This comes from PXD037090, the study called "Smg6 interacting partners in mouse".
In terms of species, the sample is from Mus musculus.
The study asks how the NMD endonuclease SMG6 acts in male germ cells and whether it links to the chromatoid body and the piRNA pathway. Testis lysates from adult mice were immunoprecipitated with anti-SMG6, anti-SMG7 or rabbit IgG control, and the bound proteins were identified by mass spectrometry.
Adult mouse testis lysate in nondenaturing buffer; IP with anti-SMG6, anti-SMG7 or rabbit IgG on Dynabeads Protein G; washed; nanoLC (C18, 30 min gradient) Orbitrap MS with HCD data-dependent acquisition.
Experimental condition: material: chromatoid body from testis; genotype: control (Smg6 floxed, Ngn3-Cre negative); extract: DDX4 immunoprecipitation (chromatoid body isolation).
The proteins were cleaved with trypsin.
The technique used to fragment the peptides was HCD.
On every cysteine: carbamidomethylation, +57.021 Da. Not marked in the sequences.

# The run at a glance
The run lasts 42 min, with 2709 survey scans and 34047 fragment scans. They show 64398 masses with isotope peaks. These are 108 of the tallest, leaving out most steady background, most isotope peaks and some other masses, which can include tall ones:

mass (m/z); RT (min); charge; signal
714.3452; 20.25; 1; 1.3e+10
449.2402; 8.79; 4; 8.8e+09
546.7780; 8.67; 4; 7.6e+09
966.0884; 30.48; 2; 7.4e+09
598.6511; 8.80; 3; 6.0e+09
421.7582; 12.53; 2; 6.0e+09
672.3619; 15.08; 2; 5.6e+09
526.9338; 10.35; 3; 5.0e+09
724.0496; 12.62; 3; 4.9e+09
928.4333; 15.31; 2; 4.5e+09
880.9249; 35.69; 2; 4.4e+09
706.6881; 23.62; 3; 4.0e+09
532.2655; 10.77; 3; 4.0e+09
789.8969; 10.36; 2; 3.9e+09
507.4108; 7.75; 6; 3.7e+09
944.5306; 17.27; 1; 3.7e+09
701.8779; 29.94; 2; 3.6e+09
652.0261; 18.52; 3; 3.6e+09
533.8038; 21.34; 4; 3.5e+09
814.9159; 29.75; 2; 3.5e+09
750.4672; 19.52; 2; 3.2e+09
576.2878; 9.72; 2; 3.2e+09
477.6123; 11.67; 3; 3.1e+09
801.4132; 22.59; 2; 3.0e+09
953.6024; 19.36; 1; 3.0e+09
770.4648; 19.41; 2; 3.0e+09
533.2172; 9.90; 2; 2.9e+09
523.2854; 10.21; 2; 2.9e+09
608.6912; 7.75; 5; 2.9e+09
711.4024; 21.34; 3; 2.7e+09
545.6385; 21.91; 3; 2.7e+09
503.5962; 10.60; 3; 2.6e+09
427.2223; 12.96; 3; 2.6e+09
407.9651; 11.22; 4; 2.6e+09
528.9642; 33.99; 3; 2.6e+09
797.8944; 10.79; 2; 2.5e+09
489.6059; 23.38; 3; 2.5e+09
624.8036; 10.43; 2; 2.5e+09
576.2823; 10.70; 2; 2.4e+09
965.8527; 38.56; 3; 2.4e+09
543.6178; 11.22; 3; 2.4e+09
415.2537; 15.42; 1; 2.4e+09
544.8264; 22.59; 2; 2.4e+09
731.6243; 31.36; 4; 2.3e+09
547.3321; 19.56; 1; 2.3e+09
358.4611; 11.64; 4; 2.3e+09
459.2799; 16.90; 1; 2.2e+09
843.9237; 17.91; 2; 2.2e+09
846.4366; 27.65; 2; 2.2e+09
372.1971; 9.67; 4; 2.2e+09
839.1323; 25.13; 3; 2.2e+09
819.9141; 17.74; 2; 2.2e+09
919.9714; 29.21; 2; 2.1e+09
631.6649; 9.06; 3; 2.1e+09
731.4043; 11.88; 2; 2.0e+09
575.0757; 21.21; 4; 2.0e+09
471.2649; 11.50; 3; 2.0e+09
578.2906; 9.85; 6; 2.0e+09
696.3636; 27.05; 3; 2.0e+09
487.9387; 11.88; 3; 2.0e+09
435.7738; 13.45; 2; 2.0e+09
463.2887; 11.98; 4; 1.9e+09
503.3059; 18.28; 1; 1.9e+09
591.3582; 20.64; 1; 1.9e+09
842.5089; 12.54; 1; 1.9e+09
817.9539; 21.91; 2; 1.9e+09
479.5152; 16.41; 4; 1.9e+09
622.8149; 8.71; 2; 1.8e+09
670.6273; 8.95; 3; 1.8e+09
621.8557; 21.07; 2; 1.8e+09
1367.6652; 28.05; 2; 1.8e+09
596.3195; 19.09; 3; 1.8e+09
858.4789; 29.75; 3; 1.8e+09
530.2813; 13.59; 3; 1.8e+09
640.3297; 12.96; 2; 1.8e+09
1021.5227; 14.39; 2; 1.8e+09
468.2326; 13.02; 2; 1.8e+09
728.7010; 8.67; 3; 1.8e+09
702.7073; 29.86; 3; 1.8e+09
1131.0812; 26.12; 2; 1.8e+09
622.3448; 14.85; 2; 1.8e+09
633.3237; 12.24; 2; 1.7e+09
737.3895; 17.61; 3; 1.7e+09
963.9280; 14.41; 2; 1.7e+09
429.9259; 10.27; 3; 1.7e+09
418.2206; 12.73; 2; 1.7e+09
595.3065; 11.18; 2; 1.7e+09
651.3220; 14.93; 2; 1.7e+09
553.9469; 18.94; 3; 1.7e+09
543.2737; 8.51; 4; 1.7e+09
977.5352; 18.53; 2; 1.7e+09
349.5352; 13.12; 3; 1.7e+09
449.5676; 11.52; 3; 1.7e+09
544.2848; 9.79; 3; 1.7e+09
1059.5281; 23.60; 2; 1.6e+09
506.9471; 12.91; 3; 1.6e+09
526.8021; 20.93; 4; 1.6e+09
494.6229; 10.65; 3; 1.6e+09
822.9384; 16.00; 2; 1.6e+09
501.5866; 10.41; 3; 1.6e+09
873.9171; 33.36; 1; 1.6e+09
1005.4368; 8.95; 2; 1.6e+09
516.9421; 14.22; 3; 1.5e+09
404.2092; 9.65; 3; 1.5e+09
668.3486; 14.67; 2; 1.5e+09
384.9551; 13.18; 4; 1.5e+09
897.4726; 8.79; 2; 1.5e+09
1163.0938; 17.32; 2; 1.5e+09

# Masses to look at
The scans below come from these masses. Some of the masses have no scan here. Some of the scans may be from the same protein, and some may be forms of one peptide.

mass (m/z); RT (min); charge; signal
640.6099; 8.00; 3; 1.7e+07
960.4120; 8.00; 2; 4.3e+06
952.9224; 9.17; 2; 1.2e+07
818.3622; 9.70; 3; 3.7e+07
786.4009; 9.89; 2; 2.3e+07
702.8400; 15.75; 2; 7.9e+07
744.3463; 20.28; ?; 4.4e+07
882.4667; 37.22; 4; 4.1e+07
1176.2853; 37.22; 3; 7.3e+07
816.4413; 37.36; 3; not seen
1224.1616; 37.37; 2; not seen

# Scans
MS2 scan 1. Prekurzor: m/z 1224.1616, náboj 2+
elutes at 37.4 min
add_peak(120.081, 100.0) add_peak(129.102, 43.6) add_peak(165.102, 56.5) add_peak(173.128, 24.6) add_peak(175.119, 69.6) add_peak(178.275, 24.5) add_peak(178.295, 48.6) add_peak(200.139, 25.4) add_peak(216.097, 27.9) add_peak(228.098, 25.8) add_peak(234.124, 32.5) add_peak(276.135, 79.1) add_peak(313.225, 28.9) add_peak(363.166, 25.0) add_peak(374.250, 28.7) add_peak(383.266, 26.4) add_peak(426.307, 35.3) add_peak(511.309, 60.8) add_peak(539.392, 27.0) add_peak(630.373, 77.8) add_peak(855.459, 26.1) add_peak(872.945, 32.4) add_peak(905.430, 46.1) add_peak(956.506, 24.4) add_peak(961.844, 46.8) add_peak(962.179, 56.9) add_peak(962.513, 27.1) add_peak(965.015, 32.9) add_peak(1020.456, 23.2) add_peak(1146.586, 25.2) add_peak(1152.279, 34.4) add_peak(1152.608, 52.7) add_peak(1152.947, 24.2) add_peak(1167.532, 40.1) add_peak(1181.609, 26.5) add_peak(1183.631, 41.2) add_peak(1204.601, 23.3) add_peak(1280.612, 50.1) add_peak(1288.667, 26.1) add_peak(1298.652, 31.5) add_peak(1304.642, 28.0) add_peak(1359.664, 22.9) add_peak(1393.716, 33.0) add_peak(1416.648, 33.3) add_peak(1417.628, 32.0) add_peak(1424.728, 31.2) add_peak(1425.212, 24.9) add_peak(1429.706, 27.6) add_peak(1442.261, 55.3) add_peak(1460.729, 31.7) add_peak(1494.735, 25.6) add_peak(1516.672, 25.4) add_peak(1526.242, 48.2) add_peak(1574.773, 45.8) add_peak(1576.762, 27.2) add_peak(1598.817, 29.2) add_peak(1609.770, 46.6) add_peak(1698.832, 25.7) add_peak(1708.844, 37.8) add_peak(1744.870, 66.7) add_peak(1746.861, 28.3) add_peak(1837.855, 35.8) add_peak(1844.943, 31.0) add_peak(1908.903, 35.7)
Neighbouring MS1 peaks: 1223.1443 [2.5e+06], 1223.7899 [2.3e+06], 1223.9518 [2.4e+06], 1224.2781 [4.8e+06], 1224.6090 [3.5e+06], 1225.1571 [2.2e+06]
Possible peptides: {"AKLLLAEVDTLLFDCDGVLWR": 0.90}
From: Glycerol-3-phosphate phosphatase (Pgp, Q8CHP8)
Explained peaks: 175.119 [y1], 630.373 [y5], 905.430 [y7], 1020.456 [y8], 1167.532 [y9], 1280.612 [y10], 1494.735 [y12], 1609.770 [y13], 1708.844 [y14], 1908.903 [y16], 200.139 [b2], 313.225 [b3], 426.307 [b4], 539.392 [b5], 120.081 [immonium F]

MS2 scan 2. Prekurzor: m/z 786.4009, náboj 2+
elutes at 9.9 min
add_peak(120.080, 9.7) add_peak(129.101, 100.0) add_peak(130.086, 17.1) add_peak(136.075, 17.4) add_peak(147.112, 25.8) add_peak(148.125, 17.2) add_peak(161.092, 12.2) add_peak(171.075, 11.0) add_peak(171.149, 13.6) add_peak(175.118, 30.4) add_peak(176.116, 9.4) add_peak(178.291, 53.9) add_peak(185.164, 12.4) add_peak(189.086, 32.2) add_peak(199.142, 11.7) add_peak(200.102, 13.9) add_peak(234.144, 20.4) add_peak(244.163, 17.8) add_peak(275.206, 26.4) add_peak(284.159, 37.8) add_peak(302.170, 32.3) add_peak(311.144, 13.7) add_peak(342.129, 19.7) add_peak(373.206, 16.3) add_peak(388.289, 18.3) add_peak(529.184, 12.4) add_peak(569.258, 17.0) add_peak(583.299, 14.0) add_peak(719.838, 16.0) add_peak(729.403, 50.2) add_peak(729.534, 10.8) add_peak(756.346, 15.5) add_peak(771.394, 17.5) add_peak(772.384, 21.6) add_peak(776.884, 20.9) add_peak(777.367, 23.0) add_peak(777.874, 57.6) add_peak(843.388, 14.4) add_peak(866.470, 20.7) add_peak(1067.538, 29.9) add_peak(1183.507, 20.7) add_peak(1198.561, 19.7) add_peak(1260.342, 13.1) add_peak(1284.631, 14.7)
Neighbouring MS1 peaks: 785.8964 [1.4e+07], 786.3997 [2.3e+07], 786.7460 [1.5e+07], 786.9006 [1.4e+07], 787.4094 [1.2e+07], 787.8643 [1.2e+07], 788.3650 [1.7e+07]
Possible peptides: {"TSLAMNSHPEDLKK picked at isotope +1": 0.99}
From: Ciliary microtubule inner protein 4 (Cimip4, Q9D9J2)
Explained peaks: 147.112 [y1], 275.206 [y2], 388.289 [y3], 729.403 [y6], 866.470 [y7], 1067.538 [y9], 189.086 [b2], 302.170 [b3], 373.206 [b4], 1183.507 [b11], 129.101 [y1-H2O], 130.086 [y1-NH3], 171.075 [b2-H2O], 284.159 [b3-H2O], 161.092 [a2], 776.884 [prec-H2O^2], 342.129 [int. PED]

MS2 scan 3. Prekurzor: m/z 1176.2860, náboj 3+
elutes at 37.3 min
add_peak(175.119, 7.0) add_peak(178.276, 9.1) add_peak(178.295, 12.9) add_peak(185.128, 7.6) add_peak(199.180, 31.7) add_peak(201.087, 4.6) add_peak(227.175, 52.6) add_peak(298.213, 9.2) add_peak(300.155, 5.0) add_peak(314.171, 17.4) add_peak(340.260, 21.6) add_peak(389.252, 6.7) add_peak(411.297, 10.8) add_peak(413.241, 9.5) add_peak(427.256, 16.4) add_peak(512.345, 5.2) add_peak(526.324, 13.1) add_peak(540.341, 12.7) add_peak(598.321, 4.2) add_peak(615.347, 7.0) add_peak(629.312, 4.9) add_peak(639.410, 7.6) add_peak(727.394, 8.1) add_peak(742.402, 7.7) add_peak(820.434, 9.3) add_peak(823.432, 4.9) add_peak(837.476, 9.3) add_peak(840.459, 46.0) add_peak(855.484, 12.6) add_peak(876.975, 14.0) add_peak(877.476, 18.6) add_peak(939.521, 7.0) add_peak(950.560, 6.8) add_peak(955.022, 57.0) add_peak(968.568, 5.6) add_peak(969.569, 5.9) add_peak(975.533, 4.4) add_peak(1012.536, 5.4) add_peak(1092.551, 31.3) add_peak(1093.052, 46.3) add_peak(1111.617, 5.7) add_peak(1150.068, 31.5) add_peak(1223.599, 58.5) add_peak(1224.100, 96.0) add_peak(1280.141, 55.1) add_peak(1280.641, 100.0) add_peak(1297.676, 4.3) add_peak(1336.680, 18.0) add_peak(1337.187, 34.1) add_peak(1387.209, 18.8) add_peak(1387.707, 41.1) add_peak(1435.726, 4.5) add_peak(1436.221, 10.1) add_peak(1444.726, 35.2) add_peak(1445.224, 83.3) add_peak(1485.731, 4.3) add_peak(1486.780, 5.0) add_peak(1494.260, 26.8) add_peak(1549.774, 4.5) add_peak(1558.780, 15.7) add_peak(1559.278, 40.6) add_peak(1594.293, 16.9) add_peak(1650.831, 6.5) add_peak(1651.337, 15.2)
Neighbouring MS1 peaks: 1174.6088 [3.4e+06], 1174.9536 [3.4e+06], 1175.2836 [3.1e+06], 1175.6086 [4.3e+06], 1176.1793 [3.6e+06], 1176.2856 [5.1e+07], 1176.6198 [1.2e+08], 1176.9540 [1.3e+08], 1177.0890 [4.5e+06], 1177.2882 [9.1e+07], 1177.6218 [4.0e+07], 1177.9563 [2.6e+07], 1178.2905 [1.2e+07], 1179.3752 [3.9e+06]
Possible peptides: {"LLLAEVDTLLFDCDGVLWRGETAVPGAPETLR": 0.90}
From: Glycerol-3-phosphate phosphatase (Pgp, Q8CHP8)
Explained peaks: 175.119 [y1], 389.252 [y3], 615.347 [y5], 840.459 [y8], 939.521 [y9], 1111.617 [y11], 1297.676 [y13], 727.394 [y14^2], 820.434 [y15^2], 876.975 [y16^2], 955.022 [y18^2], 1012.536 [y19^2], 1092.551 [y20^2], 1150.068 [y21^2], 1223.599 [y22^2], 1280.141 [y23^2], 1336.680 [y24^2], 1387.209 [y25^2], 1444.726 [y26^2], 1494.260 [y27^2], 1558.780 [y28^2], 1594.293 [y29^2], 1650.831 [y30^2], 227.175 [b2], 340.260 [b3], 411.297 [b4], 540.341 [b5], 639.410 [b6], 855.484 [b8], 968.568 [b9], 598.321 [y5-NH3], 823.432 [y8-NH3], 1280.641 [y13-NH3], 1435.726 [y26-H2O^2], 1485.731 [y27-NH3^2], 1549.774 [y28-H2O^2], 837.476 [b8-H2O], 950.560 [b9-H2O], 199.180 [a2], 512.345 [a5], 185.128 [int. LA], 201.087 [int. AE], 298.213 [int. LLA], 300.155 [int. AEV], 314.171 [int. LAE], 413.241 [int. LAEV], 427.256 [int. LLAE], 877.476 [y16^2 M+1], 969.569 [b9 M+1], 1093.052 [y20^2 M+1], 1224.100 [y22^2 M+1], 1337.187 [y24^2 M+1], 1387.707 [y25^2 M+1], 1436.221 [y26-H2O^2 M+1], 1445.224 [y26^2 M+1], 1559.278 [y28^2 M+1], 1651.337 [y30^2 M+1]

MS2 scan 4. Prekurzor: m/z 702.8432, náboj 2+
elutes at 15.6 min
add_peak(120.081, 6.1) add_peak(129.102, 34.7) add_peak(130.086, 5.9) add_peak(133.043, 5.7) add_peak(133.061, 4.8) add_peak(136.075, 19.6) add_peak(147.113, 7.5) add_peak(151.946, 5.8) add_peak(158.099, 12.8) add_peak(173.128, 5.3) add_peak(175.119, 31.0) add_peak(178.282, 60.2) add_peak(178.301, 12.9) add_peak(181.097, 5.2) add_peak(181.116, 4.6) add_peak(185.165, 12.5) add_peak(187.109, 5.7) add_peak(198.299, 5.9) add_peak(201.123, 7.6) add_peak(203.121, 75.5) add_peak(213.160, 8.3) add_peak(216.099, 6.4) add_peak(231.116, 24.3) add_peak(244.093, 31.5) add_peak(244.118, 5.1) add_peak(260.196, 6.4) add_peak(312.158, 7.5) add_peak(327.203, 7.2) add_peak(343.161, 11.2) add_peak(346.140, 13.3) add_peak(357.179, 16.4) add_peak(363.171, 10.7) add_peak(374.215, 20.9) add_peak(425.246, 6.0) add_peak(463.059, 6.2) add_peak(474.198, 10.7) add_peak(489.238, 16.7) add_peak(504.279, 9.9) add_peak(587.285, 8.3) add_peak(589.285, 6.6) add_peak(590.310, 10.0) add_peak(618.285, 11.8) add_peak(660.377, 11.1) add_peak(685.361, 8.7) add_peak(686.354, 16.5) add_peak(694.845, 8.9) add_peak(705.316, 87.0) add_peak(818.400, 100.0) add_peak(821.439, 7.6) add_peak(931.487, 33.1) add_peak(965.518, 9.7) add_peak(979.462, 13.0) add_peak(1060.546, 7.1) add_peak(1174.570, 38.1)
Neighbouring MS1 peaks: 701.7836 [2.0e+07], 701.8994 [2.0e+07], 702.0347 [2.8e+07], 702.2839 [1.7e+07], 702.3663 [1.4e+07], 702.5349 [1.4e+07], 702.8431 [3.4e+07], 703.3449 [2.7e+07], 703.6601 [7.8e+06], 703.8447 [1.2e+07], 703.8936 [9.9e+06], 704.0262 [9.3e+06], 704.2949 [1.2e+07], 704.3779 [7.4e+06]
Possible peptides: {"MVDQLISEDQAR": 0.99}
From: Ciliary microtubule inner protein 4 (Cimip4, Q9D9J2)
Explained peaks: 175.119 [y1], 374.215 [y3], 489.238 [y4], 618.285 [y5], 705.316 [y6], 818.400 [y7], 931.487 [y8], 1174.570 [y10], 231.116 [b2], 346.140 [b3], 474.198 [b4], 587.285 [b5], 203.121 [a2], 173.128 [int. IS-CO], 201.123 [int. IS], 216.099 [int. DQ-CO], 244.093 [int. DQ], 343.161 [int. VDQ], 357.179 [int. DQL]

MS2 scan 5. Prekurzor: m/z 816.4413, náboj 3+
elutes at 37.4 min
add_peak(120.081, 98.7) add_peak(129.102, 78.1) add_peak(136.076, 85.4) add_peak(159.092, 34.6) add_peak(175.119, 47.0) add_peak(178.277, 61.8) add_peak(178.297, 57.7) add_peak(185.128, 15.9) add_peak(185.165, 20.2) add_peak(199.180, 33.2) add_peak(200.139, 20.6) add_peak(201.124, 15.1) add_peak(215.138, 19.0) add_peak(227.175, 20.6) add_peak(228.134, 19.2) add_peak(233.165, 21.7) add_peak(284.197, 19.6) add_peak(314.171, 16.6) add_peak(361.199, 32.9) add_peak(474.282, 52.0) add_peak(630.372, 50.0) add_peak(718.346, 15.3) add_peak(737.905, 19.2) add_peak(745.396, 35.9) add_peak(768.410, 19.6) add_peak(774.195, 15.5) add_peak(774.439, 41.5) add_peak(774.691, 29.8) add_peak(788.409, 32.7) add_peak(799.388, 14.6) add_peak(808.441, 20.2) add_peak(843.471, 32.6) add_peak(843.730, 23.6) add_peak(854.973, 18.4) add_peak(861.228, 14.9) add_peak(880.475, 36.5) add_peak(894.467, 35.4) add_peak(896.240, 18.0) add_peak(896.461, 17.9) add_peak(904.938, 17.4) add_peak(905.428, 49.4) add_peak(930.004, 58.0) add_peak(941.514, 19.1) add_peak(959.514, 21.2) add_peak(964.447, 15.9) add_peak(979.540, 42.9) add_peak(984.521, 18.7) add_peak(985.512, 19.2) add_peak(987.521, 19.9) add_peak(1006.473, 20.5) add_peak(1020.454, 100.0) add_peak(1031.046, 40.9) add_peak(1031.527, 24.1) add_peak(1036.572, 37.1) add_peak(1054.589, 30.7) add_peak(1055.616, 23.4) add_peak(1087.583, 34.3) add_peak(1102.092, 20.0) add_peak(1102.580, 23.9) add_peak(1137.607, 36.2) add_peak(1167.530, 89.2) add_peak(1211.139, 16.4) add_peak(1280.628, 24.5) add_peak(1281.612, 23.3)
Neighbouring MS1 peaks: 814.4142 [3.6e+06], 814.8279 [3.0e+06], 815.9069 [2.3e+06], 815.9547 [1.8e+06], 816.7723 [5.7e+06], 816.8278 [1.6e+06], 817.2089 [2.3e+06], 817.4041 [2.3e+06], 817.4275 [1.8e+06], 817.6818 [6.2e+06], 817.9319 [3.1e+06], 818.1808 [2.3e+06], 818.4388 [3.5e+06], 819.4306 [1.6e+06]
Same neutral mass as scan 1, in a different charge state and at about the same time. Recurring here: that scan's b2, y1, y5, y7, y8 and y9.
Possible peptides: {"AKLLLAEVDTLLFDCDGVLWR": 0.99}
From: Glycerol-3-phosphate phosphatase (Pgp, Q8CHP8)
Explained peaks: 175.119 [y1], 361.199 [y2], 474.282 [y3], 630.372 [y5], 745.396 [y6], 905.428 [y7], 1020.454 [y8], 1167.530 [y9], 200.139 [b2], 987.521 [b18^2], 314.171 [int. LAE], 120.081 [immonium F], 159.092 [immonium W]

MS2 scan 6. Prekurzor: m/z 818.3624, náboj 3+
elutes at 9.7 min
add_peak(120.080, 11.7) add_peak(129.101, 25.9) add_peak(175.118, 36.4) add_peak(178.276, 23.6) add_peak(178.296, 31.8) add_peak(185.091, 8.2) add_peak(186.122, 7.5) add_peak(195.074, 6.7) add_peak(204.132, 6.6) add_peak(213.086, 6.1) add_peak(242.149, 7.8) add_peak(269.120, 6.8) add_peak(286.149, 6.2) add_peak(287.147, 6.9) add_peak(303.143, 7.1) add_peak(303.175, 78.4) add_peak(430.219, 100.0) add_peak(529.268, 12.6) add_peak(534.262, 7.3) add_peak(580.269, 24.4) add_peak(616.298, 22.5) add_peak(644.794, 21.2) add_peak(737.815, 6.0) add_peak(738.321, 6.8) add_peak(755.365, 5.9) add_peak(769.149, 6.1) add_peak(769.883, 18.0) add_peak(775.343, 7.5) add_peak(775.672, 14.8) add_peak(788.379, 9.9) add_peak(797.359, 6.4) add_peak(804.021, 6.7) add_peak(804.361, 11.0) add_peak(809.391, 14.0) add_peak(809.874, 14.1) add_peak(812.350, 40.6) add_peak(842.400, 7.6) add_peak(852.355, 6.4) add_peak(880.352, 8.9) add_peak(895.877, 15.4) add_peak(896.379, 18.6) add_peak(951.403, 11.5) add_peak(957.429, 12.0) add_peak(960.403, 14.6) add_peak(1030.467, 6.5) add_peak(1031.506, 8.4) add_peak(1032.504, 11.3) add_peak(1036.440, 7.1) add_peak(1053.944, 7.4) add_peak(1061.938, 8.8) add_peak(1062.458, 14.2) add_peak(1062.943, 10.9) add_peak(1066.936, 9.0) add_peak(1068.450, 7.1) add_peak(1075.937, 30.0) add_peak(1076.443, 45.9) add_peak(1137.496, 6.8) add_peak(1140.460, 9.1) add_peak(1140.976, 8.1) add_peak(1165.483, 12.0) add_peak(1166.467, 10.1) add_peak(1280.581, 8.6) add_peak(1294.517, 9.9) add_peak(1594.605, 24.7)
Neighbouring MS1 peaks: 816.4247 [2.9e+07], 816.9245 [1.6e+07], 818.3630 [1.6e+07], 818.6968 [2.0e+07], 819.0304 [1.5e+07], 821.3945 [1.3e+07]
Possible peptides: {"ETFREGCVGEEGQDSRSPEQR": 0.99}
From: Ciliary microtubule inner protein 4 (Cimip4, Q9D9J2)
Explained peaks: 175.118 [y1], 303.175 [y2], 529.268 [y4], 616.298 [y5], 430.219 [y7^2], 580.269 [y10^2], 644.794 [y11^2], 737.815 [y13^2], 895.877 [y16^2], 960.403 [y17^2], 775.343 [y20^3], 534.262 [b4], 880.352 [b7], 1036.440 [b9], 1165.483 [b10], 1294.517 [b11], 1594.605 [b14], 1075.937 [b19^2], 286.149 [y2-NH3], 755.365 [y6-NH3], 842.400 [y7-NH3], 957.429 [y8-NH3], 951.403 [y17-H2O^2], 213.086 [b2-H2O], 1066.936 [b19-H2O^2], 852.355 [a7], 812.350 [prec-H2O^3], 185.091 [int. SP], 120.080 [immonium F], 738.321 [y13^2 M+1], 775.672 [y20^3 M+1], 896.379 [y16^2 M+1], 1076.443 [b19^2 M+1]

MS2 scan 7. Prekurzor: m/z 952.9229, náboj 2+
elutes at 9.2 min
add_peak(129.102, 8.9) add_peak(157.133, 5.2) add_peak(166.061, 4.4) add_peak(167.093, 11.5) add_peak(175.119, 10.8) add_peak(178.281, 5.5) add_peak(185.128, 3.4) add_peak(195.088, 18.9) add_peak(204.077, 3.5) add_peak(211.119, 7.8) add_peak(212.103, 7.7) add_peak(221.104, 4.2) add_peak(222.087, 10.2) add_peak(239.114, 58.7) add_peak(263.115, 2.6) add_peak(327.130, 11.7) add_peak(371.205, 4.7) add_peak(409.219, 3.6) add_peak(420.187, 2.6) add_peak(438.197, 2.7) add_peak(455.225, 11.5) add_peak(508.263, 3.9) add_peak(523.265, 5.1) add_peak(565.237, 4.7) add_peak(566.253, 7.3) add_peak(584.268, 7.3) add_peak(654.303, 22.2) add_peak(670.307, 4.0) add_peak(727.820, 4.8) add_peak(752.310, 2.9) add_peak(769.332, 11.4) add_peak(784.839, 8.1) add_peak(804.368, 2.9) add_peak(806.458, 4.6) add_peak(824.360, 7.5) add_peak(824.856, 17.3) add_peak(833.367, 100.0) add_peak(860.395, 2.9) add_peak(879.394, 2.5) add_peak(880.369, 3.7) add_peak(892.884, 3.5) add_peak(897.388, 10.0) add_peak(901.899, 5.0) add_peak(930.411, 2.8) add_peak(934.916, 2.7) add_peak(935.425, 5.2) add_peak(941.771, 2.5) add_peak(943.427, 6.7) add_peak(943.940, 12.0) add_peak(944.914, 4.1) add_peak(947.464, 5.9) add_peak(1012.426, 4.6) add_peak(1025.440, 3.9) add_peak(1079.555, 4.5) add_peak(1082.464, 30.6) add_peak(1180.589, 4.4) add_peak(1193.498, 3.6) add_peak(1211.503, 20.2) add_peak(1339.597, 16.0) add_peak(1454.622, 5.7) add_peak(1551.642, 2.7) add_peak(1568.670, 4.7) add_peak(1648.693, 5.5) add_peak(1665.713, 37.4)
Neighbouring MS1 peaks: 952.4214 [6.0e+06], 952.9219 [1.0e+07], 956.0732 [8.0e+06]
Possible peptides: {"THPNDKEGQQDMNSFR picked at isotope +1": 0.99}
From: Ciliary microtubule inner protein 4 (Cimip4, Q9D9J2)
Explained peaks: 175.119 [y1], 409.219 [y3], 523.265 [y4], 654.303 [y5], 769.332 [y6], 897.388 [y7], 1025.440 [y8], 1082.464 [y9], 1211.503 [y10], 1339.597 [y11], 670.307 [y11^2], 1454.622 [y12], 727.820 [y12^2], 1568.670 [y13], 784.839 [y13^2], 1665.713 [y14], 833.367 [y14^2], 901.899 [y15^2], 239.114 [b2], 565.237 [b5], 879.394 [b8], 752.310 [y6-NH3], 880.369 [y7-NH3], 1193.498 [y10-H2O], 1551.642 [y13-NH3], 1648.693 [y14-NH3], 824.360 [y14-H2O^2], 824.856 [y14-NH3^2], 892.884 [y15-H2O^2], 221.104 [b2-H2O], 804.368 [b7-H2O], 211.119 [a2], 943.427 [prec-H2O^2], 212.103 [int. PN], 327.130 [int. PND], 455.225 [int. PNDK], 584.268 [int. PNDKE]

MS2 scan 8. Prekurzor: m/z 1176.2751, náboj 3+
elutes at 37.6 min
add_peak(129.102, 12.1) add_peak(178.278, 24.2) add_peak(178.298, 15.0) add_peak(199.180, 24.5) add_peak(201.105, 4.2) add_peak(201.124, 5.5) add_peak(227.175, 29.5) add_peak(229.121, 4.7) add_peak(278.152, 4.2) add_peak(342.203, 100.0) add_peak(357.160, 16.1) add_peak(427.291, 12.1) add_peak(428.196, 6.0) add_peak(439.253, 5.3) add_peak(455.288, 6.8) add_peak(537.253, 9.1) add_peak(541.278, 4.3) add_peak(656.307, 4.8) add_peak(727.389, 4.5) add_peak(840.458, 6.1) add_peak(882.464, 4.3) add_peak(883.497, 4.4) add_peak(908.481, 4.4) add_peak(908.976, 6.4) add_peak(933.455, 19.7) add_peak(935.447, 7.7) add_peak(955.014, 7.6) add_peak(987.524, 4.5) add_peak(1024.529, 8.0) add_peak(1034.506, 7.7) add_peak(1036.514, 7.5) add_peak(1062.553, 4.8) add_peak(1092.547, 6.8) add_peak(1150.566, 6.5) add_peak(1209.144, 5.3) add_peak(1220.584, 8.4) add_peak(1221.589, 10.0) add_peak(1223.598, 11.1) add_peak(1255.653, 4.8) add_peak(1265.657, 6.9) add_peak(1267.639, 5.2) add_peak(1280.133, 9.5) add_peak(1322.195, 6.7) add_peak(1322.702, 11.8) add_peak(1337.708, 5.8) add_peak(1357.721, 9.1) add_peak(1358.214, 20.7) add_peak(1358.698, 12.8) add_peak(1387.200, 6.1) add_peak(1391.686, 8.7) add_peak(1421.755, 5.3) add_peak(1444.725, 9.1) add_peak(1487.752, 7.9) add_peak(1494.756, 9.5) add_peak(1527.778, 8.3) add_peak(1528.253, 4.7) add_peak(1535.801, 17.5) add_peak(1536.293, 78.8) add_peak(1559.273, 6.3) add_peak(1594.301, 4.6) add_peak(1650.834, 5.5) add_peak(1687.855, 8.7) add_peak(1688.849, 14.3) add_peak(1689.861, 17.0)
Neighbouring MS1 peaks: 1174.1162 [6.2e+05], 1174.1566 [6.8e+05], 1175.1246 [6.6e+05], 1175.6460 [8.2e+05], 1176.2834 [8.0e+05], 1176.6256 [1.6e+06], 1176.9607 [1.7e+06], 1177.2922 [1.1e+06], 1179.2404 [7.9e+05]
Same precursor as scan 3 and at about the same time. The peaks in common include that scan's y18^2, y20^2, y22^2, y23^2, y25^2, y26^2, y29^2 and y30^2.
Possible peptides: {"LLLAEVDTLLFDCDGVLWRGETAVPGAPETLR": 0.90}
From: Glycerol-3-phosphate phosphatase (Pgp, Q8CHP8)
Explained peaks: 840.458 [y8], 727.389 [y14^2], 955.014 [y18^2], 1092.547 [y20^2], 1223.598 [y22^2], 1280.133 [y23^2], 1387.200 [y25^2], 1444.725 [y26^2], 1594.301 [y29^2], 1650.834 [y30^2], 227.175 [b2], 199.180 [a2]
Probably co-isolated: LLDLPMQALNCVLAGVKPSLGIWTPEAVCVMK [z=3] - 278.152 [y2], 342.203 [b3], 455.288 [b4], 537.253 [y4], 933.455 [y8], 1034.506 [y9], 1220.584 [y10], 1687.855 [y15]

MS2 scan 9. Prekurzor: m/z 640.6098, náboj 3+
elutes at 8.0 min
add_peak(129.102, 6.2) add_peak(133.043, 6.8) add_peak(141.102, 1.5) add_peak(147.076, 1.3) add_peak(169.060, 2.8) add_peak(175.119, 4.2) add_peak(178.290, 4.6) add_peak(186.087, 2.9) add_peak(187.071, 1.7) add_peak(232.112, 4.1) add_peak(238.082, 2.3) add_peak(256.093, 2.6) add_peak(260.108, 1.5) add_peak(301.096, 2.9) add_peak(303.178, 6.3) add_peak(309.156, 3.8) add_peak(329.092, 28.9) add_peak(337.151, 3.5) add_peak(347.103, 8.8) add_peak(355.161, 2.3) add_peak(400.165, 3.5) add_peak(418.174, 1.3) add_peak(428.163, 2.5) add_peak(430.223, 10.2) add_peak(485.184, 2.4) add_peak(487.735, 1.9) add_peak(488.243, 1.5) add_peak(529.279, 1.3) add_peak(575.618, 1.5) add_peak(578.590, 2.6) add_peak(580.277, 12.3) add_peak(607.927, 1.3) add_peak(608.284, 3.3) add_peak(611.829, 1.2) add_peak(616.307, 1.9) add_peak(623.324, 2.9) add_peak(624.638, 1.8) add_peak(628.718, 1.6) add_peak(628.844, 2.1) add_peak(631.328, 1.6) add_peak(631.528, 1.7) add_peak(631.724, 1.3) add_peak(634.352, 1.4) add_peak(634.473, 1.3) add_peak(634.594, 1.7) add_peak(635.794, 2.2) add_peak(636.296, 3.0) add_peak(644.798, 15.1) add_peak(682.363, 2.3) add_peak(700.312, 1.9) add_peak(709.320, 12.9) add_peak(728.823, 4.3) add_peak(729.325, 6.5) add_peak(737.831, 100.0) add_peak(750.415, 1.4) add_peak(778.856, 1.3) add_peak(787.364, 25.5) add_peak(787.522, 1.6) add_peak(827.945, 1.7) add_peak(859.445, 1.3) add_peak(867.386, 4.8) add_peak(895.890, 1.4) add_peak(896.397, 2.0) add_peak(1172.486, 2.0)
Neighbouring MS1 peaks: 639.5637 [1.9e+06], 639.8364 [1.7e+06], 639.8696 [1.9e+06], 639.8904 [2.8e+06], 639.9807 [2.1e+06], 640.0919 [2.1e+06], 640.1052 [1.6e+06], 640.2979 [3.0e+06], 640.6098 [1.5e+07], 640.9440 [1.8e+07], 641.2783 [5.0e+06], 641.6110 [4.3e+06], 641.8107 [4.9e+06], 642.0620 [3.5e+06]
Against scan 6, this peptide measures about 533.26 Da lighter. Shared peaks include scan 6's y2, y4, y5, y7^2, y10^2, y11^2, y13^2 and y16^2. Moved by the same mass: that scan's b7 to 347.103 (b3 here).
Possible peptides: {"EGCVGEEGQDSRSPEQR": 0.99}
From: Ciliary microtubule inner protein 4 (Cimip4, Q9D9J2)
Explained peaks: 175.119 [y1], 303.178 [y2], 529.279 [y4], 616.307 [y5], 859.445 [y7], 430.223 [y7^2], 487.735 [y8^2], 580.277 [y10^2], 644.798 [y11^2], 709.320 [y12^2], 737.831 [y13^2], 787.364 [y14^2], 867.386 [y15^2], 578.590 [y15^3], 895.890 [y16^2], 187.071 [b2], 347.103 [b3], 635.794 [y11-H2O^2], 700.312 [y12-H2O^2], 728.823 [y13-H2O^2], 778.856 [y14-NH3^2], 169.060 [b2-H2O], 329.092 [b3-H2O], 428.163 [b4-H2O], 485.184 [b5-H2O], 186.087 [int. GQ], 232.112 [int. CV-CO], 260.108 [int. CV], 337.151 [int. PEQ-H2O], 355.161 [int. PEQ], 133.043 [immonium C(cam)], 636.296 [y11-H2O^2 M+1], 729.325 [y13-H2O^2 M+1], 896.397 [y16^2 M+1]

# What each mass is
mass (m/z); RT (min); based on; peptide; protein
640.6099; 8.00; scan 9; EGCVGEEGQDSRSPEQR; Cimip4
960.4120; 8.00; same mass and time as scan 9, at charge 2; EGCVGEEGQDSRSPEQR; Cimip4
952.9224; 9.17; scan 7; THPNDKEGQQDMNSFR picked at isotope +1; Cimip4
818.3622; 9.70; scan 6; ETFREGCVGEEGQDSRSPEQR; Cimip4
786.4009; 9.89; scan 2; TSLAMNSHPEDLKK picked at isotope +1; Cimip4
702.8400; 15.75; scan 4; MVDQLISEDQAR; Cimip4
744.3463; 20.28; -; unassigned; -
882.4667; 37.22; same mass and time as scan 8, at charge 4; LLLAEVDTLLFDCDGVLWRGETAVPGAPETLR; Pgp
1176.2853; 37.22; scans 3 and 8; LLLAEVDTLLFDCDGVLWRGETAVPGAPETLR; Pgp
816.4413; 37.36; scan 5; AKLLLAEVDTLLFDCDGVLWR; Pgp
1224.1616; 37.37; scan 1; AKLLLAEVDTLLFDCDGVLWR; Pgp

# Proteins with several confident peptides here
- Scans 1, 3, 5 and 8: 2 peptides of Glycerol-3-phosphate phosphatase (Pgp, Q8CHP8). These scans cover residues 21-54 of its 321 residues.
- Scans 2, 4, 6, 7 and 9: 5 peptides of Ciliary microtubule inner protein 4 (Cimip4, Q9D9J2). These scans cover residues 15-30, 74-87, 99-119 and 142-153 of its 266 residues.